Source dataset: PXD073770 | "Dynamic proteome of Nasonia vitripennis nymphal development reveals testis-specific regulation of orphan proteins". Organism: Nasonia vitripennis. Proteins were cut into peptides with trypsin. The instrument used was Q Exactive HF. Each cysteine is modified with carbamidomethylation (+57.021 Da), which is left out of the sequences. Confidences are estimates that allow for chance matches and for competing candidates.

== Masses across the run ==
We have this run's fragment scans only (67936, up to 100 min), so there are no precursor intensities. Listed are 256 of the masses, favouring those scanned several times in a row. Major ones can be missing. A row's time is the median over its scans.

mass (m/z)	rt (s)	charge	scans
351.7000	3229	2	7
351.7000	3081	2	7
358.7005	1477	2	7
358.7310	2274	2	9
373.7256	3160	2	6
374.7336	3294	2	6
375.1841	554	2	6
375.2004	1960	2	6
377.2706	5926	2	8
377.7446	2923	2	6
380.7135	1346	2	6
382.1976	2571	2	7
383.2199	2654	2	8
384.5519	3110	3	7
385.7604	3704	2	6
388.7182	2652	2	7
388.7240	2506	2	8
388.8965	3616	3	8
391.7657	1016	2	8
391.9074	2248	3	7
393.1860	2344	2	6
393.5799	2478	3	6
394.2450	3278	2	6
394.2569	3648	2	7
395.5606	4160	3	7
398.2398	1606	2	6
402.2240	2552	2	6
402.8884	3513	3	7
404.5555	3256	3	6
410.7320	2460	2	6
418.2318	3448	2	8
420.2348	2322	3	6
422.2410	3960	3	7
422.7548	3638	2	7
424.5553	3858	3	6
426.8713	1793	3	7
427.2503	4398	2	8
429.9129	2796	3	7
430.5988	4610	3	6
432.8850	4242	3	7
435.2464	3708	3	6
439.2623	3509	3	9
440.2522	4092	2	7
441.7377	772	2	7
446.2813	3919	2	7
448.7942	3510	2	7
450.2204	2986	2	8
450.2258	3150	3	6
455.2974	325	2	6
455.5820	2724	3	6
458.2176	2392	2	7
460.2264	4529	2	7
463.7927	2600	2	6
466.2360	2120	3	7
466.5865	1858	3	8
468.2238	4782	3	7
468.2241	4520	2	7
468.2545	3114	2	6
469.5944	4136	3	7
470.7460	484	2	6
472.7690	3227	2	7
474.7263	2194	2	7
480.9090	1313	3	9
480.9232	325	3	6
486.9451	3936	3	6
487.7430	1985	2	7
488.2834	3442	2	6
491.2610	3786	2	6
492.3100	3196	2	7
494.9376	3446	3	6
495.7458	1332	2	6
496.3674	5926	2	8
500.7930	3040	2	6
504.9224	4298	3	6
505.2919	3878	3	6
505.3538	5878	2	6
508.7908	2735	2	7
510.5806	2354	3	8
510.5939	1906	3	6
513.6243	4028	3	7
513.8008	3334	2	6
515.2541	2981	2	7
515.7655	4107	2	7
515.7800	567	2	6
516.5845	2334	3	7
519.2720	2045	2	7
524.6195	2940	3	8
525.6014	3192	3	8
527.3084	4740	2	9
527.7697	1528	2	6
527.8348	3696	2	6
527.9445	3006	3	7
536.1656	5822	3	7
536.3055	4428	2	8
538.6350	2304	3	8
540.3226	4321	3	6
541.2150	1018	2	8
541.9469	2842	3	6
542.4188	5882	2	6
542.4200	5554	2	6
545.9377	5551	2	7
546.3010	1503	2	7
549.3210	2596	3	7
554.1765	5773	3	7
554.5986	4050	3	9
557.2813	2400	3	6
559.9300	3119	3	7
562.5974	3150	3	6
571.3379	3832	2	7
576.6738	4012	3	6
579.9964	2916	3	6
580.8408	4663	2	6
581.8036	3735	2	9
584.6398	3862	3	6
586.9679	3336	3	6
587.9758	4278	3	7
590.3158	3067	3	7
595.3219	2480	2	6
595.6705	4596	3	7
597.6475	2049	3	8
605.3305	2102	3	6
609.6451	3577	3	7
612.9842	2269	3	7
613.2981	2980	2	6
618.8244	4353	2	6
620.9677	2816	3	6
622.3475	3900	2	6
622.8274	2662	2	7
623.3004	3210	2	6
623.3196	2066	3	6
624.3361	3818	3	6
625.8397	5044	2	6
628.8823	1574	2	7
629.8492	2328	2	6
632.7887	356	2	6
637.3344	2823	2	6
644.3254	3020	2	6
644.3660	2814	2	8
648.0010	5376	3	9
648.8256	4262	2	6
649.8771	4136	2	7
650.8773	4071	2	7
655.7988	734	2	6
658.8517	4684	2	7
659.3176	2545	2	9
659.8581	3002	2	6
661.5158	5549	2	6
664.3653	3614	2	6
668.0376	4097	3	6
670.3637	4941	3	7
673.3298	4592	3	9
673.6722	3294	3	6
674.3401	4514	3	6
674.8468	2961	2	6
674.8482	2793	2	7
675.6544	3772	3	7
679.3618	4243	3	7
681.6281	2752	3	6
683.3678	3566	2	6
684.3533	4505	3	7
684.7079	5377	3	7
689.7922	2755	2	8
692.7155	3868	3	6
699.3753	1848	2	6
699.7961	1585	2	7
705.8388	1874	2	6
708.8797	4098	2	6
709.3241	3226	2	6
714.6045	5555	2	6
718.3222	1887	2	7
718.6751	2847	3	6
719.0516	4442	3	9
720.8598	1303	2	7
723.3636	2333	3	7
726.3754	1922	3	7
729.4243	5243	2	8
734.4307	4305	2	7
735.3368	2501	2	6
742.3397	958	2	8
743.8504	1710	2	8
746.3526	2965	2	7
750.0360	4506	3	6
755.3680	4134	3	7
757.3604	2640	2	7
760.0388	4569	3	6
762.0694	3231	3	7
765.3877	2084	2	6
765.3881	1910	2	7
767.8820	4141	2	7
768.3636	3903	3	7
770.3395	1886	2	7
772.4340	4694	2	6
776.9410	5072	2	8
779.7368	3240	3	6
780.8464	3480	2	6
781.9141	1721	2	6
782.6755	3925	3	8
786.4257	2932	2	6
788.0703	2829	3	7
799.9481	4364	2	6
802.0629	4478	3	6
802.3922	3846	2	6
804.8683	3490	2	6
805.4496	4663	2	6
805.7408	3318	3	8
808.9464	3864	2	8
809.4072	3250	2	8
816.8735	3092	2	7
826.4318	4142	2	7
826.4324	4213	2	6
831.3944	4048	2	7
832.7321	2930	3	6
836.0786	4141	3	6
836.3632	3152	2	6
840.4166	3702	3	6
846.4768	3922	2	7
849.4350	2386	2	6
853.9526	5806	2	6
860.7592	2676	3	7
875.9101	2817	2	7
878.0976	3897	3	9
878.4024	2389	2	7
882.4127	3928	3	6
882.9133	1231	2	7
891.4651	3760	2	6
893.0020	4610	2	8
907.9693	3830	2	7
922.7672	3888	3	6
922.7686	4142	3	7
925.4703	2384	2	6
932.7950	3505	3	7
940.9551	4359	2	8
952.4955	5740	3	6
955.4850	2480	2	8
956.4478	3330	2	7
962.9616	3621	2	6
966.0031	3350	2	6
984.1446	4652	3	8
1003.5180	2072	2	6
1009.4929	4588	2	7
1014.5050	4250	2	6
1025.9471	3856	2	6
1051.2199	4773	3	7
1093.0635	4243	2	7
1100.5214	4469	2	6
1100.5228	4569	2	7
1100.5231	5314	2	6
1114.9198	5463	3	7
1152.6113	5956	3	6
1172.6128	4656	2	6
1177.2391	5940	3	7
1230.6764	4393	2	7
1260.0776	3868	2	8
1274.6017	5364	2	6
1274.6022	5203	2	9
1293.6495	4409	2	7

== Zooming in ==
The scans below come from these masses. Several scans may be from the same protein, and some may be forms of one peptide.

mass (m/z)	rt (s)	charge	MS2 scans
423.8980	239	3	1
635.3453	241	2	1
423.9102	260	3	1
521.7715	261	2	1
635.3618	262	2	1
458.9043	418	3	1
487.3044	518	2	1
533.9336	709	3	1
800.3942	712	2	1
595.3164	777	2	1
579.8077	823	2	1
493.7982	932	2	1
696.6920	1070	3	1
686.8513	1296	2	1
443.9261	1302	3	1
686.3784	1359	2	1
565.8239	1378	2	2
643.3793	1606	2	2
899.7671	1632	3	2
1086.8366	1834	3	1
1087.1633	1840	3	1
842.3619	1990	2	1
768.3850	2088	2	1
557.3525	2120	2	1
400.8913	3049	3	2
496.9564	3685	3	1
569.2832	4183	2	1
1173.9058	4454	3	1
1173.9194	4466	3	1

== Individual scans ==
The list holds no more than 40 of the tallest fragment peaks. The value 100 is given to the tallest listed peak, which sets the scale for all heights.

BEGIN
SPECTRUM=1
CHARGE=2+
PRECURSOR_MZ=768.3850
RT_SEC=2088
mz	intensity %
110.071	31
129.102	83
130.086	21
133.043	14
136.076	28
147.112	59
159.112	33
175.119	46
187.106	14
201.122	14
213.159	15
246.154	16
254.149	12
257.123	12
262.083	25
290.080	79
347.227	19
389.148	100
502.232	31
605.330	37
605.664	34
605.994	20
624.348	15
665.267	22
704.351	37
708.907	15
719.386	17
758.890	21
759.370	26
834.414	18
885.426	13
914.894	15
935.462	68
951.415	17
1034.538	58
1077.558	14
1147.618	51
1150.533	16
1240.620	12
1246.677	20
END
Labelled peaks: y(1) +K (147.11), y(3) +SL (347.23), y(6) +KED (719.39), y(7) +D (834.41), y(8) +T (935.46), y(9) +V (1034.54), y(10) +L (1147.62), y(11) +V (1246.68), b(2) +CE (290.08), b(3) +V (389.15), b(4) +L (502.23), y(1)-H2O (129.10), y(1)-NH3 (130.09), a(1) (133.04), a(2) (262.08), precursor-H2O++ (759.37), int(VT) (201.12), int(VL) (213.16)
Rank 1: CEVLVTDKEDSLK 0.99

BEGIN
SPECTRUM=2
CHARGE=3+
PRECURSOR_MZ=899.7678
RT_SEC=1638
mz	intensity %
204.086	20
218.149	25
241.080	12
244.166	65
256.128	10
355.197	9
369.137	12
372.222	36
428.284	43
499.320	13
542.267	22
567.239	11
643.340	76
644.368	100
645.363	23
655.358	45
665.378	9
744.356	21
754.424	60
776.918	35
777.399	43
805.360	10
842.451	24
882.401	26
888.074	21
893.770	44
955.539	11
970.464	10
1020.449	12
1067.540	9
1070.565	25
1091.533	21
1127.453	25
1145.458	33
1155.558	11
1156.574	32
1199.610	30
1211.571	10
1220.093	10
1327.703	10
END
Labelled peaks: y(2) +AK (218.15), y(4) +PI (428.28), y(5) +A (499.32), y(8) +NTQ (842.45), y(9) +L (955.54), y(10) +D (1070.57), y(11) +E (1199.61), y(12) +K (1327.70), y(14)++ +PQ (776.92), y(19)++ (1091.53), y(21)++ +QE (1220.09), b(9) (1145.46), y(12)-H2O++ (655.36), y(21)-NH3++ (1211.57), b(2)-H2O (241.08), b(3)-H2O (369.14), b(9)-H2O (1127.45), b(13)-H2O++ (805.36), precursor-H2O+++ (893.77)
Rank 1: EEQEDEKEQPQKEDLNTQAPIAK 0.90

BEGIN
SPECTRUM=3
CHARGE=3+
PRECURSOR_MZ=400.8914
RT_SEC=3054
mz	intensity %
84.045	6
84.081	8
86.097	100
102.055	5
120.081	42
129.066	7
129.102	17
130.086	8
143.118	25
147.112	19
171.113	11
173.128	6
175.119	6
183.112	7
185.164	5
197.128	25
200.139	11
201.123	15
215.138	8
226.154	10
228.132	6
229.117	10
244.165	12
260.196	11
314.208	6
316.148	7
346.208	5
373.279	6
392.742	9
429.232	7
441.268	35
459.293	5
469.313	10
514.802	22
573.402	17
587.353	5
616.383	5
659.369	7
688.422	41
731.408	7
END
Labelled peaks: y(1) +K (147.11), y(2) +P (244.17), y(4) +PK (469.31), y(5) +F (616.38), y(6) +D (731.41), y(1)-H2O (129.10), y(1)-NH3 (130.09), y(2)-H2O (226.15), a(1) (102.06), a(2) (215.14), imm(E-H2O) (84.05), imm(K-NH3) (84.08), imm(L/I) (86.10), imm(F) (120.08)
Rank 1: EINLDFPKPK 0.99

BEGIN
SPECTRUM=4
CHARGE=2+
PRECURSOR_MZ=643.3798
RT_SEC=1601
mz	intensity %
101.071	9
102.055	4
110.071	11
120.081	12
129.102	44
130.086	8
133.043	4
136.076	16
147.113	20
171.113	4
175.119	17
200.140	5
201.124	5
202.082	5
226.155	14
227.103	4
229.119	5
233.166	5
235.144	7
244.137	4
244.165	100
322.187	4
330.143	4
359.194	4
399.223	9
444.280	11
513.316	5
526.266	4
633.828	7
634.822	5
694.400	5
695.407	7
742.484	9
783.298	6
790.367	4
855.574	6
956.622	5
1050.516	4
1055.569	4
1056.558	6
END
Labelled peaks: y(1) +K (147.11), y(4) +PSL (444.28), y(7) +VAK (742.48), y(8) +L (855.57), y(9) +T (956.62), b(2) +SN (202.08), b(3) +Q (330.14), y(1)-H2O (129.10), y(1)-NH3 (130.09), b(5)-H2O (526.27), imm(Q) (101.07)
Rank 1: SNQTLVAKPSLK 0.99

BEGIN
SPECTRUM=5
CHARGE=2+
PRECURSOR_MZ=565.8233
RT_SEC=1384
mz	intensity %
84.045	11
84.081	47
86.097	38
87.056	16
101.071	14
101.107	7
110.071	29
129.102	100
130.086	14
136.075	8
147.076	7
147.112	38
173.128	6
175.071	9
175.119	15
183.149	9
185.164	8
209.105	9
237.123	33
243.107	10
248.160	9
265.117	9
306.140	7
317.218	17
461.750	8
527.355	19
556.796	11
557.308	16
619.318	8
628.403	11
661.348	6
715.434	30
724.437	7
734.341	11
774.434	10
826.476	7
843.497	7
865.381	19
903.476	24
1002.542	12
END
Labelled peaks: y(1) +K (147.11), y(2) +T (248.16), y(6) (661.35), y(7) +L (774.43), y(8) +E (903.48), y(9) +V (1002.54), y(1)-H2O (129.10), y(1)-NH3 (130.09), a(1) (101.11), precursor-NH3++ (557.31), imm(E-H2O) (84.05), imm(K-NH3) (84.08), imm(L/I) (86.10), imm(Q) (101.07)
Rank 1: KVELADQVTK 0.99
Probable second peptide in the scan: SSNQSTPIAVK, 2+, precursor 566.30. Ions: b(2) (175.07), y(3) (317.22), y(5) (527.36), y(6) (628.40), y(7) (715.43)

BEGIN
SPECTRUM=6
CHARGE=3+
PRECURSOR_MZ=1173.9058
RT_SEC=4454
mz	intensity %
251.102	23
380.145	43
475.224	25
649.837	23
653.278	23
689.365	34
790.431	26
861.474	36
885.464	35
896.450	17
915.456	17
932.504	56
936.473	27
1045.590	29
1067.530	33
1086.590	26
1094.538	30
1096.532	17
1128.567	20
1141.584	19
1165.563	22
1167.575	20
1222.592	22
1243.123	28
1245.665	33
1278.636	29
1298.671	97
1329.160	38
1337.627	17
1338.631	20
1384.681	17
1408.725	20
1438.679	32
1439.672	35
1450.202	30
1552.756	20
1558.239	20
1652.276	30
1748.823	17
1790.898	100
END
Labelled peaks: y(7) (790.43), y(8) +A (861.47), y(9) +A (932.50), y(10) +I (1045.59), y(12) +AE (1245.67), y(13) +Y (1408.73), y(21)++ (1128.57), y(23)++ +TQ (1243.12), y(24)++ +A (1278.64), y(25)++ +T (1329.16), y(27)++ +NQ (1450.20), y(29)++ +SE (1558.24), y(31)++ +ST (1652.28), y(26)-NH3++ (1384.68), precursor-NH3+++ (1167.58)
Rank 1: TISTSENQTATQSLDSTDKTYAEIAATSNELVK with an M+2 precursor 0.90

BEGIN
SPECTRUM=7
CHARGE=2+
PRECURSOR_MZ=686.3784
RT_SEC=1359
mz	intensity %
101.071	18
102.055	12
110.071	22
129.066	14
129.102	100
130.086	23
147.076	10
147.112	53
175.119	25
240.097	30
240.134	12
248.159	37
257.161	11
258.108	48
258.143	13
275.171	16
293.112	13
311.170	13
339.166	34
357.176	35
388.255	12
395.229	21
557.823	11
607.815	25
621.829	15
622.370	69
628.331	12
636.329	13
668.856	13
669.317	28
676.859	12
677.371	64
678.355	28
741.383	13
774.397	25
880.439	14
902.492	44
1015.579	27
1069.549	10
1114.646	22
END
Labelled peaks: y(1) +K (147.11), y(2) +Q (275.17), y(3) +L (388.26), y(6) +QEE (774.40), y(7) +K (902.49), y(8) +I (1015.58), y(9) +V (1114.65), y(9)++ (557.82), b(2) +EQ (258.11), b(3) +V (357.18), y(1)-H2O (129.10), y(1)-NH3 (130.09), y(2)-H2O (257.16), y(2)-NH3 (258.14), y(5)-H2O (628.33), b(2)-H2O (240.10), b(3)-H2O (339.17), a(1) (102.06), precursor-H2O++ (677.37), imm(Q) (101.07)
Rank 1: EQVIKQEELQK 0.99

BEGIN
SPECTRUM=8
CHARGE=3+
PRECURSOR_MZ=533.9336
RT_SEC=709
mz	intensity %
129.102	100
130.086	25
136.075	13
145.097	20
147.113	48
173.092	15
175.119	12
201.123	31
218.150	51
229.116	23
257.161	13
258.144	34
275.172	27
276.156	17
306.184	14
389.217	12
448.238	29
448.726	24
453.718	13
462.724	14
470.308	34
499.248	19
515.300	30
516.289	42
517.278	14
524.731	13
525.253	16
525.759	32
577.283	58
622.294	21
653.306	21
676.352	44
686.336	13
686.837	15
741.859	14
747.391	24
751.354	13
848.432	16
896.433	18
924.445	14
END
Labelled peaks: y(1) +K (147.11), y(2) +A (218.15), y(4) +TE (448.24), y(5) +E (577.28), y(6) +V (676.35), y(7) +A (747.39), y(8) +T (848.43), y(11)++ +HEE (622.29), y(12)++ +K (686.34), b(2) +VE (229.12), b(8) (924.45), b(8)++ (462.72), y(1)-H2O (129.10), y(1)-NH3 (130.09), y(13)-H2O++ (741.86), b(8)-H2O++ (453.72), a(2) (201.12), int(TA-CO) (145.10), int(TA) (173.09), int(EK) (258.14), y(12)++ isotope (686.84)
Rank 1: VEKHEETAVETEAK 0.99

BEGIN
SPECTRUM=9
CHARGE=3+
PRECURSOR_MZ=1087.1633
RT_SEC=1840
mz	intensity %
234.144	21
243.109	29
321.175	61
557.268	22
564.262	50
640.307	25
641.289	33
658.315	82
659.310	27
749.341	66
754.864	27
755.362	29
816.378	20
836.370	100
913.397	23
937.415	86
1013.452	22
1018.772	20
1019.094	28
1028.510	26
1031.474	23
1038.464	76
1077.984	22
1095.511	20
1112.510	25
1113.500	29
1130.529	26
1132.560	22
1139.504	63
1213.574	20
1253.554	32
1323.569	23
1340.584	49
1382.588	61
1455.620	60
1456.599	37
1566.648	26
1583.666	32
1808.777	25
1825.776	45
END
Labelled peaks: y(2) +SK (234.14), y(3) +S (321.18), y(5) +NE (564.26), y(7) +GQ (749.34), y(8) +S (836.37), y(9) +T (937.42), y(10) +T (1038.46), y(11) +T (1139.50), y(12) +N (1253.55), y(13) +S (1340.58), y(14) +D (1455.62), y(15) +Q (1583.67), y(17) +NQ (1825.78), y(17)++ (913.40), y(19)++ +TV (1013.45), y(21)++ +VT (1113.50), b(6) (658.32), b(8) +SA (816.38), b(10) +NT (1031.47), b(11) +V (1130.53), y(13)-NH3 (1323.57), y(15)-NH3 (1566.65), y(17)-NH3 (1808.78), b(6)-H2O (640.31), b(6)-NH3 (641.29), b(11)-H2O (1112.51), b(12)-H2O (1213.57), int(QN) (243.11)
Rank 1: TSQQNVSANTVTTVNQQDSNTTTSGQNESSK with an M+3 precursor 0.65 or TSQQNVSANTVTTVN(+0.98)QQDSNTTTSGQNESSK with an M+2 precursor 0.30

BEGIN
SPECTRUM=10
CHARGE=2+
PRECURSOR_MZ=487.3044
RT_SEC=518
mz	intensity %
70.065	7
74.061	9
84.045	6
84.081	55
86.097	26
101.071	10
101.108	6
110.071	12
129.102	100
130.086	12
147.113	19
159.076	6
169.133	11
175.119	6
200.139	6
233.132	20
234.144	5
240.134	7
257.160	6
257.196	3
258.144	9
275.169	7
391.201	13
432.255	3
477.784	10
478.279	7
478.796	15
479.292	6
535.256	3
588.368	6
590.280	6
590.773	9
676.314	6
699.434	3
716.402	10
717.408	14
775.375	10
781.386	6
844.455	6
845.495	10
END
Labelled peaks: y(1) +K (147.11), y(2) +Q (275.17), y(5) +SII (588.37), y(6) +E (717.41), y(7) +K (845.50), b(2) +KK (257.20), b(6) (699.43), y(1)-H2O (129.10), y(1)-NH3 (130.09), y(2)-H2O (257.16), y(2)-NH3 (258.14), a(1) (101.11), imm(E-H2O) (84.05), imm(K-NH3) (84.08), imm(L/I) (86.10), imm(Q) (101.07)
Rank 1: KKESIIQK 0.99

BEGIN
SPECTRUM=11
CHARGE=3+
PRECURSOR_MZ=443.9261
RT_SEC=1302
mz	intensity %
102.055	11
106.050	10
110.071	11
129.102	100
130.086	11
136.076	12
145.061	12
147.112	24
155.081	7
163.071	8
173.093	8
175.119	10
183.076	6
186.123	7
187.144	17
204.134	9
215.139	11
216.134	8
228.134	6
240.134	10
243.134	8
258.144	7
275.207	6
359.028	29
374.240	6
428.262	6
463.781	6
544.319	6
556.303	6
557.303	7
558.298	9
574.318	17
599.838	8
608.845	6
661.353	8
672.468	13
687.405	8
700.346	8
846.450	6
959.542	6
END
Labelled peaks: y(1) +K (147.11), y(2) +K (275.21), y(7) (846.45), y(8) +L (959.54), y(9)++ +K (544.32), y(10)++ +E (608.85), b(2) +IE (243.13), y(1)-H2O (129.10), y(1)-NH3 (130.09), y(10)-H2O++ (599.84), a(2) (215.14), imm(E) (102.06)
Rank 1: IEKLEEEAIKK 0.99

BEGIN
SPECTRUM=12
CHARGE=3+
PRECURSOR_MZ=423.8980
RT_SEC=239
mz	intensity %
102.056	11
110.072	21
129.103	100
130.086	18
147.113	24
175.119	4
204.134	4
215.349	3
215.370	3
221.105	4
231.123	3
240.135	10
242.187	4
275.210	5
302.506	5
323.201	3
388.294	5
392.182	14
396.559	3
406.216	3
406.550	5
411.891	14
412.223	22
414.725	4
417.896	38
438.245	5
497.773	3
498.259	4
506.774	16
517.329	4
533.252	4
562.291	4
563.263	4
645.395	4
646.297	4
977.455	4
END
Labelled peaks: y(1) +K (147.11), y(2) +K (275.21), y(3) +I (388.29), y(4) +E (517.33), y(5) +Q (645.40), y(5)++ (323.20), y(7)++ +TE (438.25), y(8)++ +H (506.77), b(9)++ (562.29), y(1)-H2O (129.10), y(1)-NH3 (130.09), y(8)-H2O++ (497.77), y(8)-NH3++ (498.26), b(2)-H2O (240.14), a(1) (102.06), precursor-H2O+++ (417.90), int(IK) (242.19), imm(H) (110.07)
Rank 1: EKHTEQEIKK 0.99

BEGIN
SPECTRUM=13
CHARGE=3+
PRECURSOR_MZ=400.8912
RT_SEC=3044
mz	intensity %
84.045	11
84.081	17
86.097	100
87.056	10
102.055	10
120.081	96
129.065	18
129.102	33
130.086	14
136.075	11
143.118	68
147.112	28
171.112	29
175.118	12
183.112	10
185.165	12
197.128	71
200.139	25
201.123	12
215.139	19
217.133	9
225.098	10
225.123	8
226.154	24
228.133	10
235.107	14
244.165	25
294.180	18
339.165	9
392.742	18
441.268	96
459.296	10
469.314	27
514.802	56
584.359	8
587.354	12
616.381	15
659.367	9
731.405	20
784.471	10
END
The same precursor as scan 3 and at about the same time. Recurring here: that scan's y(1), y(2), y(4), y(5) and y(6).
Labelled peaks: y(1) +K (147.11), y(2) +P (244.17), y(4) +PK (469.31), y(5) +F (616.38), y(6) +D (731.41), y(1)-H2O (129.10), y(1)-NH3 (130.09), y(2)-H2O (226.15), b(2)-H2O (225.12), b(3)-H2O (339.17), a(1) (102.06), a(2) (215.14), imm(E-H2O) (84.05), imm(K-NH3) (84.08), imm(L/I) (86.10), imm(N) (87.06), imm(F) (120.08)
Rank 1: EINLDFPKPK 0.99

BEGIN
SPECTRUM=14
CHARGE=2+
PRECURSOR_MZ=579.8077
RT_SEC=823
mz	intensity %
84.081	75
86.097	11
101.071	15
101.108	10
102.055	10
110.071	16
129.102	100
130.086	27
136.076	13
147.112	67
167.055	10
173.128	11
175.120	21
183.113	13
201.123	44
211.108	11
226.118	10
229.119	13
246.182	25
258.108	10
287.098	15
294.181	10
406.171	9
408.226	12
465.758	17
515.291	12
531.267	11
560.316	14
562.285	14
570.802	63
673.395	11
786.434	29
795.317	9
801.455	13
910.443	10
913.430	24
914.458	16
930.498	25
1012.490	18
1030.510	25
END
Labelled peaks: y(1) +K (147.11), y(2) +V (246.18), y(7) (786.43), y(9) +DE (1030.51), b(8) (913.43), b(9) +V (1012.49), y(1)-H2O (129.10), y(1)-NH3 (130.09), b(2)-H2O (226.12), a(1) (101.11), precursor-H2O++ (570.80), imm(K-NH3) (84.08), imm(E) (102.06)
Rank 1: KDEPNETVVK 0.90

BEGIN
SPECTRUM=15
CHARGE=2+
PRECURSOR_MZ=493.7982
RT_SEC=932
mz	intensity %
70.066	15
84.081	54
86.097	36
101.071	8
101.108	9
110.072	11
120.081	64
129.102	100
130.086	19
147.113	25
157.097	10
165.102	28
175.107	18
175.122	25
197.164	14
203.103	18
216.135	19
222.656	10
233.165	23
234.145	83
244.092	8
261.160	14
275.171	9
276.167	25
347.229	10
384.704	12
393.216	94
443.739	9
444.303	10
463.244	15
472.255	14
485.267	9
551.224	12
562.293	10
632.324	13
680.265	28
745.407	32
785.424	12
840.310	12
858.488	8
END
Labelled peaks: y(1) +K (147.11), y(2) +Q (275.17), y(5) +VEE (632.32), y(6) +I (745.41), y(7) +I (858.49), y(1)-H2O (129.10), y(1)-NH3 (130.09), a(1) (101.11), imm(K-NH3) (84.08), imm(L/I) (86.10), imm(Q) (101.07)
Rank 1: KIIVEEQK 0.99

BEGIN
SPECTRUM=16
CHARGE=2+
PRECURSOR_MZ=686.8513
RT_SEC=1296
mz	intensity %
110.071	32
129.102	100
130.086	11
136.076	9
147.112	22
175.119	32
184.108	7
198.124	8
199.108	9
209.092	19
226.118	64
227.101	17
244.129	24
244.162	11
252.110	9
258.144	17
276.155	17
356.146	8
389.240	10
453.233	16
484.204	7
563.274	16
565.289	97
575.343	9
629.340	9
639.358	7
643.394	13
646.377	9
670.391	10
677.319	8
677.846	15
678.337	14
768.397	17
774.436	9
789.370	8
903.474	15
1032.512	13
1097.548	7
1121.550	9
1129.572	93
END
Labelled peaks: y(1) +K (147.11), y(2) +E (276.16), y(3) +I (389.24), y(5) +SV (575.34), y(6) +A (646.38), y(7) +Q (774.44), y(8) +E (903.47), y(9) +E (1032.51), y(10) +P (1129.57), y(10)++ (565.29), y(11)++ +K (629.34), b(2) +DK (244.13), b(10) (1097.55), y(1)-H2O (129.10), y(1)-NH3 (130.09), y(2)-H2O (258.14), b(2)-H2O (226.12), b(2)-NH3 (227.10), precursor-H2O++ (677.85), precursor-NH3++ (678.34), int(PEE) (356.15), int(PEEQ) (484.20)
Rank 1: DKPEEQASVIEK 0.99

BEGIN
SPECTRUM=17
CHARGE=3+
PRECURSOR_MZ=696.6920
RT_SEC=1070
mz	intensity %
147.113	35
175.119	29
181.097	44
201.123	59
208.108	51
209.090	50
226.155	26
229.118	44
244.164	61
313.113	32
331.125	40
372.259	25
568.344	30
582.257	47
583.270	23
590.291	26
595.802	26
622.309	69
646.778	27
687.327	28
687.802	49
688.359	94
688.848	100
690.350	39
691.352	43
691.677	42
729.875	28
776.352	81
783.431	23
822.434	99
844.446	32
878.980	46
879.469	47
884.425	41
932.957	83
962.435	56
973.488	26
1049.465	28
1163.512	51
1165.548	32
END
Labelled peaks: y(1) +K (147.11), y(2) +P (244.16), y(3) +K (372.26), y(7) (844.45), y(8) +E (973.49), y(12)++ (729.88), y(14)++ +GK (822.43), y(15)++ +I (878.98), b(3) +DSQ (331.13), b(11)++ (622.31), y(2)-H2O (226.16), b(3)-H2O (313.11), precursor-H2O+++ (690.35)
Rank 1: DSQIGKVEEKETQQDKPK with an M+1 precursor 0.90

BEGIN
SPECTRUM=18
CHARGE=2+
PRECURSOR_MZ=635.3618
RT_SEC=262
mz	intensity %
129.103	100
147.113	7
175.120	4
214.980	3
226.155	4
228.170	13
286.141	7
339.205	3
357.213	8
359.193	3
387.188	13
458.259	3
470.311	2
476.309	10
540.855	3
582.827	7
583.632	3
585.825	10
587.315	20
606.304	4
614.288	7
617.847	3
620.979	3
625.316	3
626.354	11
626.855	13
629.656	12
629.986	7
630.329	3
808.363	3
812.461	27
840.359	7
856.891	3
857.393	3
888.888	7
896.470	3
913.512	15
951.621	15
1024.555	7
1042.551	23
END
Labelled peaks: y(1) +K (147.11), y(5) (587.32), y(7) +PK (812.46), y(8) +T (913.51), y(9) +E (1042.55), y(10)++ +K (585.83), b(2) +VK (228.17), b(3) +E (357.21), b(4) +T (458.26), y(1)-H2O (129.10), b(3)-H2O (339.21), precursor-H2O++ (626.35), int(PK) (226.16), int(KET) (359.19), precursor-H2O++ isotope (626.86)
Rank 1: VKETPKPTNQK 0.99

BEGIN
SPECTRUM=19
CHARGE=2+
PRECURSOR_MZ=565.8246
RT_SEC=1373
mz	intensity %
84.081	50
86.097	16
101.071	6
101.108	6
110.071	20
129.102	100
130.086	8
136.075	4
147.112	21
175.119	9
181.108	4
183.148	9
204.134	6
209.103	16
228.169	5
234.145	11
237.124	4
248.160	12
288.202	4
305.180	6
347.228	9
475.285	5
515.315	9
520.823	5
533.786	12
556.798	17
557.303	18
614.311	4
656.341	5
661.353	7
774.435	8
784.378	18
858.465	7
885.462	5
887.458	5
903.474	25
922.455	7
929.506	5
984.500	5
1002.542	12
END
The same precursor as scan 5 and at about the same time. Recurring here: that scan's y(1), y(2), y(6), y(7), y(8) and y(9).
Labelled peaks: y(1) +K (147.11), y(2) +T (248.16), y(3) +V (347.23), y(4) +Q (475.29), y(6) +AD (661.35), y(7) +L (774.44), y(8) +E (903.47), y(9) +V (1002.54), b(2) +KV (228.17), y(1)-H2O (129.10), y(1)-NH3 (130.09), y(8)-H2O (885.46), a(1) (101.11), imm(K-NH3) (84.08), imm(L/I) (86.10), imm(Q) (101.07)
Rank 1: KVELADQVTK 0.99

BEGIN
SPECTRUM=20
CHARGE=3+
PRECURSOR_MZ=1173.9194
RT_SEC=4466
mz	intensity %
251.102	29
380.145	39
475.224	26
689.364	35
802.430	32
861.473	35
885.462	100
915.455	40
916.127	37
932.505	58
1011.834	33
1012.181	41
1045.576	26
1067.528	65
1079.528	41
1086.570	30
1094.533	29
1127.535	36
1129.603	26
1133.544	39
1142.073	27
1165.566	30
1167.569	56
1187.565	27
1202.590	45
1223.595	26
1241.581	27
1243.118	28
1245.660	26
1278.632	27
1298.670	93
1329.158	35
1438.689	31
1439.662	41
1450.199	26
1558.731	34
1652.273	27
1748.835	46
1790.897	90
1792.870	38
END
Labelled peaks: y(8) (861.47), y(9) +A (932.51), y(10) +I (1045.58), y(12) +AE (1245.66), y(23)++ (1243.12), y(24)++ +A (1278.63), y(25)++ +T (1329.16), y(27)++ +NQ (1450.20), y(31)++ (1652.27), precursor-NH3+++ (1167.57)
Rank 1: TISTSENQTATQSLDSTDKTYAEIAATSNELVK with an M+2 precursor 0.85

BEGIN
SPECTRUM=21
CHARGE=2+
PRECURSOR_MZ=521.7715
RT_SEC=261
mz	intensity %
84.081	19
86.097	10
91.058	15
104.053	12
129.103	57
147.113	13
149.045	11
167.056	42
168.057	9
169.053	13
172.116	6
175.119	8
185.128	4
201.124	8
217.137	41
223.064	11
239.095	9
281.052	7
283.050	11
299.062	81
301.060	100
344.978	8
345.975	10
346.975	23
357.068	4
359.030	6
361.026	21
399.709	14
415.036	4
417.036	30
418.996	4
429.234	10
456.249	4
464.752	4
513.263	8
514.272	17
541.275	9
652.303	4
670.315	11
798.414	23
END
Labelled peaks: y(1) +K (147.11), y(4) +HEQ (541.28), y(5) +E (670.32), y(6) +K (798.41), y(6)++ (399.71), y(7)++ +I (456.25), y(1)-H2O (129.10), y(5)-H2O (652.30), a(2) (217.14), precursor-NH3++ (513.26), imm(K-NH3) (84.08), imm(L/I) (86.10), imm(M) (104.05)
Rank 1: MIKEHEQK 0.99

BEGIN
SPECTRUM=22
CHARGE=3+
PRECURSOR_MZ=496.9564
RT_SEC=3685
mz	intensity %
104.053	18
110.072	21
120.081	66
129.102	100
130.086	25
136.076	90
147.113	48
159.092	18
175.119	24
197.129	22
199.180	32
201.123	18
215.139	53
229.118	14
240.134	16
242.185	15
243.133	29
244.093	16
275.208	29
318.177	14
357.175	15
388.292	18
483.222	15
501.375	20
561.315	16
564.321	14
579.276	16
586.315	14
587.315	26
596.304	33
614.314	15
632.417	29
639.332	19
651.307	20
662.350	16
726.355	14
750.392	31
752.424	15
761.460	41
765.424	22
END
Labelled peaks: y(1) +K (147.11), y(2) +K (275.21), y(3) +I (388.29), y(4) +L (501.38), y(5) +M (632.42), y(6) +E (761.46), b(5) (614.31), y(1)-H2O (129.10), y(1)-NH3 (130.09), b(2)-H2O (240.13), b(4)-H2O (483.22), b(5)-H2O (596.30), a(5) (586.32), int(DQL) (357.18), imm(M) (104.05), a(5) isotope (587.32)
Rank 1: EKDQLLEMLIKK with an M+1 precursor 0.99

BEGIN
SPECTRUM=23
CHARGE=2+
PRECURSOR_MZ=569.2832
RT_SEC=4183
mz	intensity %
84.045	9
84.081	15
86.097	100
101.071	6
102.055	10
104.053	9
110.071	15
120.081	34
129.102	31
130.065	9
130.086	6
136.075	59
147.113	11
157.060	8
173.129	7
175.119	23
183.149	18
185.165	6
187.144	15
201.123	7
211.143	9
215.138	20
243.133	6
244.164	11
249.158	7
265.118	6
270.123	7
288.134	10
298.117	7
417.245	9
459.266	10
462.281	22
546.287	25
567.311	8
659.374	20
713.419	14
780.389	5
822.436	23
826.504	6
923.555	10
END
Labelled peaks: y(1) +R (175.12), y(3) +IE (417.25), y(4) +E (546.29), y(5) +I (659.37), y(6) +Y (822.44), b(2)-H2O (298.12), a(1) (102.06), a(2) (288.13), int(IE-CO) (215.14), int(IE) (243.13), imm(E-H2O) (84.05), imm(L/I) (86.10), imm(Y) (136.08)
Rank 1: EWYIEIER 0.99

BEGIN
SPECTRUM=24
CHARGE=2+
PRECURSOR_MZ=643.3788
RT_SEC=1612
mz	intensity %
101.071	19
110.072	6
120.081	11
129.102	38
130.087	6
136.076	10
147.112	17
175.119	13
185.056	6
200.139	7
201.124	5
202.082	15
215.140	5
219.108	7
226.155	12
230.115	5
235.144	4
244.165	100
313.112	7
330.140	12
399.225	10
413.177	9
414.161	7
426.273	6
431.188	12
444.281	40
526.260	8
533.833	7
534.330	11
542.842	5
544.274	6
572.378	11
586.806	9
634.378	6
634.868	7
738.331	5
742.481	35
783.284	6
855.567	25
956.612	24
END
The same precursor as scan 4 and at about the same time. Shared peaks include that scan's b(2), b(3), y(1), y(4), y(7), y(8) and y(9).
Labelled peaks: y(1) +K (147.11), y(4) +PSL (444.28), y(5) +K (572.38), y(7) +VA (742.48), y(8) +L (855.57), y(9) +T (956.61), y(10)++ +Q (542.84), b(2) +SN (202.08), b(3) +Q (330.14), b(4) +T (431.19), b(5) +L (544.27), y(1)-H2O (129.10), y(1)-NH3 (130.09), y(4)-H2O (426.27), y(10)-H2O++ (533.83), y(10)-NH3++ (534.33), b(2)-NH3 (185.06), b(3)-NH3 (313.11), b(4)-H2O (413.18), b(4)-NH3 (414.16), b(5)-H2O (526.26), precursor-H2O++ (634.38), precursor-NH3++ (634.87), int(AK) (200.14), int(SL) (201.12), int(TL) (215.14), int(KP) (226.16), int(QT) (230.12), imm(Q) (101.07)
Rank 1: SNQTLVAKPSLK 0.99

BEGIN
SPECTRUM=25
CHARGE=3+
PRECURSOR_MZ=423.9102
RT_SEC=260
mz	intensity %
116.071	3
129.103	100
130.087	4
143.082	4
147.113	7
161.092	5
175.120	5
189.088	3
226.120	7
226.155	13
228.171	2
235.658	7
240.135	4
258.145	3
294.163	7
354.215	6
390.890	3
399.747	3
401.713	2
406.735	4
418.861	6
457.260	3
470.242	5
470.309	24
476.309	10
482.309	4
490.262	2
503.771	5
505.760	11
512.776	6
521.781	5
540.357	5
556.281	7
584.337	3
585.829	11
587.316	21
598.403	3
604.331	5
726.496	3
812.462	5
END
Same neutral mass as scan 18, in a different charge state and at about the same time. Recurring here: that scan's b(2), y(1), y(5), y(7) and y(10)++.
Labelled peaks: y(1) +K (147.11), y(4) +TNQ (490.26), y(5) +P (587.32), y(5)++ (294.16), y(7) +PK (812.46), y(7)++ (406.74), y(8)++ +T (457.26), y(9)++ +E (521.78), y(10)++ +K (585.83), y(10)+++ (390.89), b(2) +VK (228.17), y(1)-H2O (129.10), y(1)-NH3 (130.09), y(2)-NH3 (258.15), y(9)-H2O++ (512.78)
Rank 1: VKETPKPTNQK 0.99

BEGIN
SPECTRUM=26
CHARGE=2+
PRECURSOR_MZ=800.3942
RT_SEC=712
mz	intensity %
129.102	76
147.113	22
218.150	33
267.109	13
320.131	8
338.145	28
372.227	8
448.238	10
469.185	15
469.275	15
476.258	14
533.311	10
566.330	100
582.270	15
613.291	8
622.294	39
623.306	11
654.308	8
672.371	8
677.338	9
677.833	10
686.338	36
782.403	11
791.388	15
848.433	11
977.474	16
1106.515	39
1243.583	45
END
The same neutral mass as scan 8, in a different charge state and at about the same time. Recurring here: scan 8's y(1), y(2), y(4), y(8), y(11)++ and y(12)++.
Labelled peaks: y(1) +K (147.11), y(2) +A (218.15), y(4) +TE (448.24), y(8) (848.43), y(9) +E (977.47), y(10) +E (1106.52), y(11) +H (1243.58), y(11)++ (622.29), y(12)++ +K (686.34), b(5) (623.31), y(1)-H2O (129.10), y(11)-H2O++ (613.29), y(12)-H2O++ (677.34), y(12)-NH3++ (677.83), b(4)-H2O (476.26), precursor-H2O++ (791.39), int(HE) (267.11)
Rank 1: VEKHEETAVETEAK 0.99

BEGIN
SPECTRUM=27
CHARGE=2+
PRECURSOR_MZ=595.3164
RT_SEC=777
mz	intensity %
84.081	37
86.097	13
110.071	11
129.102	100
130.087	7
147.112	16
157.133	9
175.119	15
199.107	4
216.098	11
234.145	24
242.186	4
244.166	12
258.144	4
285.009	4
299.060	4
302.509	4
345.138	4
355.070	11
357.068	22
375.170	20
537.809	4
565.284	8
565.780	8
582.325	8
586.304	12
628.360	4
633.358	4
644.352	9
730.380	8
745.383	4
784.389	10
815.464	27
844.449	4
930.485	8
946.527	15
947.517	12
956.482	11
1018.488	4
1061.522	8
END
Labelled peaks: y(1) +K (147.11), y(2) +S (234.15), y(7) (815.46), y(8) +D (930.49), y(9) +M (1061.52), b(3) +KMD (375.17), b(8) (956.48), y(1)-H2O (129.10), y(1)-NH3 (130.09), precursor-H2O++ (586.30), int(PQKLD) (582.33), imm(K-NH3) (84.08), imm(L/I) (86.10)
Rank 1: KMDPQKLDSK 0.99

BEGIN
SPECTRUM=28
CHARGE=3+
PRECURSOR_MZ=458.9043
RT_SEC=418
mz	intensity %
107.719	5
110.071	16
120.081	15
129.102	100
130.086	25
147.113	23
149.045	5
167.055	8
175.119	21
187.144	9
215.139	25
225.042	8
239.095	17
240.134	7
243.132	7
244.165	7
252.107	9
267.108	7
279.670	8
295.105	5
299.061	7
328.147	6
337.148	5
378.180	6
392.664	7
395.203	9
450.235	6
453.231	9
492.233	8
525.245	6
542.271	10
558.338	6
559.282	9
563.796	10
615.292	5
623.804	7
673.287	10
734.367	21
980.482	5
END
Labelled peaks: y(1) +K (147.11), y(4) +ESE (492.23), y(6) +NK (734.37), y(9)++ +HFV (559.28), y(10)++ +E (623.80), b(3) +KEH (395.20), b(4) +F (542.27), y(1)-H2O (129.10), y(1)-NH3 (130.09), y(10)-NH3++ (615.29), b(2)-H2O (240.13), b(3)-NH3 (378.18), b(4)-NH3 (525.25), precursor-NH3+++ (453.23), imm(H) (110.07), imm(F) (120.08)
Rank 1: KEHFVNKESEK 0.99

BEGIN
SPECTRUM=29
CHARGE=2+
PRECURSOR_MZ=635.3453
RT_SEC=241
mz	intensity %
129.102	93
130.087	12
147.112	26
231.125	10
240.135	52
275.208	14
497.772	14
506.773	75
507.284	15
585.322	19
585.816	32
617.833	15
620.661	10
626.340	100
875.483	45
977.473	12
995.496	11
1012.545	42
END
Same neutral mass as scan 12, in a different charge state and at about the same time. Shared peaks include that scan's y(1), y(2) and y(8)++.
Labelled peaks: y(1) +K (147.11), y(2) +K (275.21), y(7) (875.48), y(8) +H (1012.55), y(8)++ (506.77), y(1)-H2O (129.10), y(1)-NH3 (130.09), y(8)-H2O++ (497.77), b(2)-H2O (240.14), b(8)-H2O (977.47), precursor-H2O++ (626.34)
Rank 1: EKHTEQEIKK 0.90

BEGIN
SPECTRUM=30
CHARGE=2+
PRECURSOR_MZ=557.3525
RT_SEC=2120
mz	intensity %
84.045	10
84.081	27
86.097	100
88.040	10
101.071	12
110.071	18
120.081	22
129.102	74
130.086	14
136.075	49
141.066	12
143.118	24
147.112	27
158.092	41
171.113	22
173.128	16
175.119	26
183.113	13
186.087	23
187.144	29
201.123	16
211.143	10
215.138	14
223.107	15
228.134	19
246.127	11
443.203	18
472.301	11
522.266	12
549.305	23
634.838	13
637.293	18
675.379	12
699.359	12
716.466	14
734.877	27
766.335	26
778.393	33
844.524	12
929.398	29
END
Labelled peaks: y(1) +K (147.11), y(6) (716.47), y(7) +Q (844.52), y(8)++ +V (472.30), b(2) +GL (171.11), y(1)-H2O (129.10), y(1)-NH3 (130.09), a(2) (143.12), imm(Q-NH3) (84.05), imm(K-NH3) (84.08), imm(L/I) (86.10), imm(Q) (101.07)
Rank 1: GLVQLQSIKK 0.90
Probable second peptide in the scan: NAYEDEAFR, 2+, precursor 557.74. Ions: y(1) (175.12), b(2) (186.09), y(4) (522.27), y(5) (637.29), y(6) (766.34), y(7) (929.40)

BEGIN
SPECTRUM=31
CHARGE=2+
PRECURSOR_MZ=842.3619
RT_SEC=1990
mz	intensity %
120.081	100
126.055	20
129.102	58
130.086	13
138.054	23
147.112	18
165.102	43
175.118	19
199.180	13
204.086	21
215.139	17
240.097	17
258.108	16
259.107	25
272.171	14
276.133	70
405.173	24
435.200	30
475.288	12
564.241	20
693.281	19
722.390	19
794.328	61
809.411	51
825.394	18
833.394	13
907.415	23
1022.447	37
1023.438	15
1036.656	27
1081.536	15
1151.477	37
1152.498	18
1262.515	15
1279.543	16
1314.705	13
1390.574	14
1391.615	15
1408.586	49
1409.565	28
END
Labelled peaks: y(1) +K (147.11), y(3) +CQ (435.20), y(4) +E (564.24), y(5) +E (693.28), y(6) +T (794.33), y(7) +I (907.42), y(8) +D (1022.45), y(9) +E (1151.48), y(10) +Q (1279.54), y(11) +E (1408.59), b(2) +FQ (276.13), b(3) +E (405.17), y(1)-H2O (129.10), y(1)-NH3 (130.09), y(10)-NH3 (1262.52), y(11)-H2O (1390.57), b(2)-NH3 (259.11), int(IT) (215.14), int(QE-H2O) (240.10), int(QE) (258.11), imm(F) (120.08)
Rank 1: FQEQEDITEECQK 0.99

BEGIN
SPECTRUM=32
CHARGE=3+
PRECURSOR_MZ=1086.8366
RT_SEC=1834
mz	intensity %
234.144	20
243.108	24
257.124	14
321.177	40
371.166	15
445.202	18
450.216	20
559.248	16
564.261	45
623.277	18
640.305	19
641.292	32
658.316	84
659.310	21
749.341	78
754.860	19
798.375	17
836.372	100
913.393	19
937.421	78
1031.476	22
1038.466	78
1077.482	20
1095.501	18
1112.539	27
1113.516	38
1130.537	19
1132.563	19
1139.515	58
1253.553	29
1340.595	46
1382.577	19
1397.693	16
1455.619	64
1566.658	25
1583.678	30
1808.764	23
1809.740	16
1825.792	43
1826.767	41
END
Labelled peaks: y(2) +SK (234.14), y(3) +S (321.18), y(4) +E (450.22), y(5) +N (564.26), y(7) +GQ (749.34), y(8) +S (836.37), y(9) +T (937.42), y(10) +T (1038.47), y(11) +T (1139.52), y(12) +N (1253.55), y(13) +S (1340.60), y(14) +D (1455.62), y(15) +Q (1583.68), y(17) +NQ (1825.79), y(17)++ (913.39), y(21)++ (1113.52), b(4) (445.20), b(5) +N (559.25), b(6) +V (658.32), b(10) (1031.48), b(11) +V (1130.54), y(15)-NH3 (1566.66), y(17)-NH3 (1808.76), b(6)-H2O (640.31), b(6)-NH3 (641.29), b(8)-H2O (798.38), b(11)-H2O (1112.54), int(QN) (243.11), int(QQ) (257.12), int(QQN) (371.17)
Rank 1: TSQQNVSANTVTTVNQQDSNTTTSGQNESSK with an M+2 precursor 0.95

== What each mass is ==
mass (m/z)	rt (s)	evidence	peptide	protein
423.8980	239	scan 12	EKHTEQEIKK	Nesprin-1 (A0A7M7IQN9)
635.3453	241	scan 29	EKHTEQEIKK	Nesprin-1 (A0A7M7IQN9)
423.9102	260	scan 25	VKETPKPTNQK	Nesprin-1 (A0A7M7IQN9)
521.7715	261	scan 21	MIKEHEQK	Nesprin-1 (A0A7M7IQN9)
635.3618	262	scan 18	VKETPKPTNQK	Nesprin-1 (A0A7M7IQN9)
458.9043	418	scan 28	KEHFVNKESEK	Nesprin-1 (A0A7M7IQN9)
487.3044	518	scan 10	KKESIIQK	Nesprin-1 (A0A7M7IQN9)
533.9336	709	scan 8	VEKHEETAVETEAK	Nesprin-1 (A0A7M7IQN9)
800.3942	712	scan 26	VEKHEETAVETEAK	Nesprin-1 (A0A7M7IQN9)
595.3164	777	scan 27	KMDPQKLDSK	Nesprin-1 (A0A7M7IQN9)
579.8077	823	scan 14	KDEPNETVVK	Nesprin-1 (A0A7M7IQN9)
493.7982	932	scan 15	KIIVEEQK	Nesprin-1 (A0A7M7IQN9)
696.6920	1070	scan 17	DSQIGKVEEKETQQDKPK with an M+1 precursor	Nesprin-1 (A0A7M7IQN9)
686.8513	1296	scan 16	DKPEEQASVIEK	Nesprin-1 (A0A7M7IQN9)
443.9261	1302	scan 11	IEKLEEEAIKK	Nesprin-1 (A0A7M7IQN9)
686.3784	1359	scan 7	EQVIKQEELQK	Nesprin-1 (A0A7M7IQN9)
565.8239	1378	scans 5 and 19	KVELADQVTK	Nesprin-1 (A0A7M7IQN9)
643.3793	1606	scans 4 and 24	SNQTLVAKPSLK	Nesprin-1 (A0A7M7IQN9)
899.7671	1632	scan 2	EEQEDEKEQPQKEDLNTQAPIAK	Nesprin-1 (A0A7M7IQN9)
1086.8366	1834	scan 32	TSQQNVSANTVTTVNQQDSNTTTSGQNESSK with an M+2 precursor	Nesprin-1 (A0A7M7IQN9)
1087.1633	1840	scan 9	TSQQNVSANTVTTVNQQDSNTTTSGQNESSK with an M+3 precursor (uncertain)	Nesprin-1 (A0A7M7IQN9)
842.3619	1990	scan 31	FQEQEDITEECQK	Nesprin-1 (A0A7M7IQN9)
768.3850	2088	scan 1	CEVLVTDKEDSLK	Nesprin-1 (A0A7M7IQN9)
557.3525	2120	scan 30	GLVQLQSIKK	Nesprin-1 (A0A7M7IQN9)
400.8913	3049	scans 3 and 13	EINLDFPKPK	Nesprin-1 (A0A7M7IQN9)
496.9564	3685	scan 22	EKDQLLEMLIKK with an M+1 precursor	Nesprin-1 (A0A7M7IQN9)
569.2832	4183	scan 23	EWYIEIER	Nesprin-1 (A0A7M7IQN9)
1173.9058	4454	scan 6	TISTSENQTATQSLDSTDKTYAEIAATSNELVK with an M+2 precursor	Nesprin-1 (A0A7M7IQN9)
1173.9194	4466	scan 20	TISTSENQTATQSLDSTDKTYAEIAATSNELVK with an M+2 precursor	Nesprin-1 (A0A7M7IQN9)

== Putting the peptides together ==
- Scans 1, 2, 3, 4, 5, 6, 7, 8, 9, 10, 11, 12, 13, 14, 15, 16, 17, 18, 19, 20, 21, 22, 23, 24, 25, 26, 27, 28, 29, 30, 31 and 32: 24 peptides of Nesprin-1 (A0A7M7IQN9). These scans cover residues 9540-9562, 9566-9576, 9753-9760, 9812-9822, 9850-9862, 9931-9942, 9989-9998, 10061-10068, 10184-10214, 10265-10297, 10587-10596, 10599-10609, 10682-10689, 10722-10735, 10791-10800, 10913-10920, 10927-10939, 11013-11040, 11096-11106, 11116-11127, 11142-11151, 11172-11181 and 11375-11386 of its 15739 residues.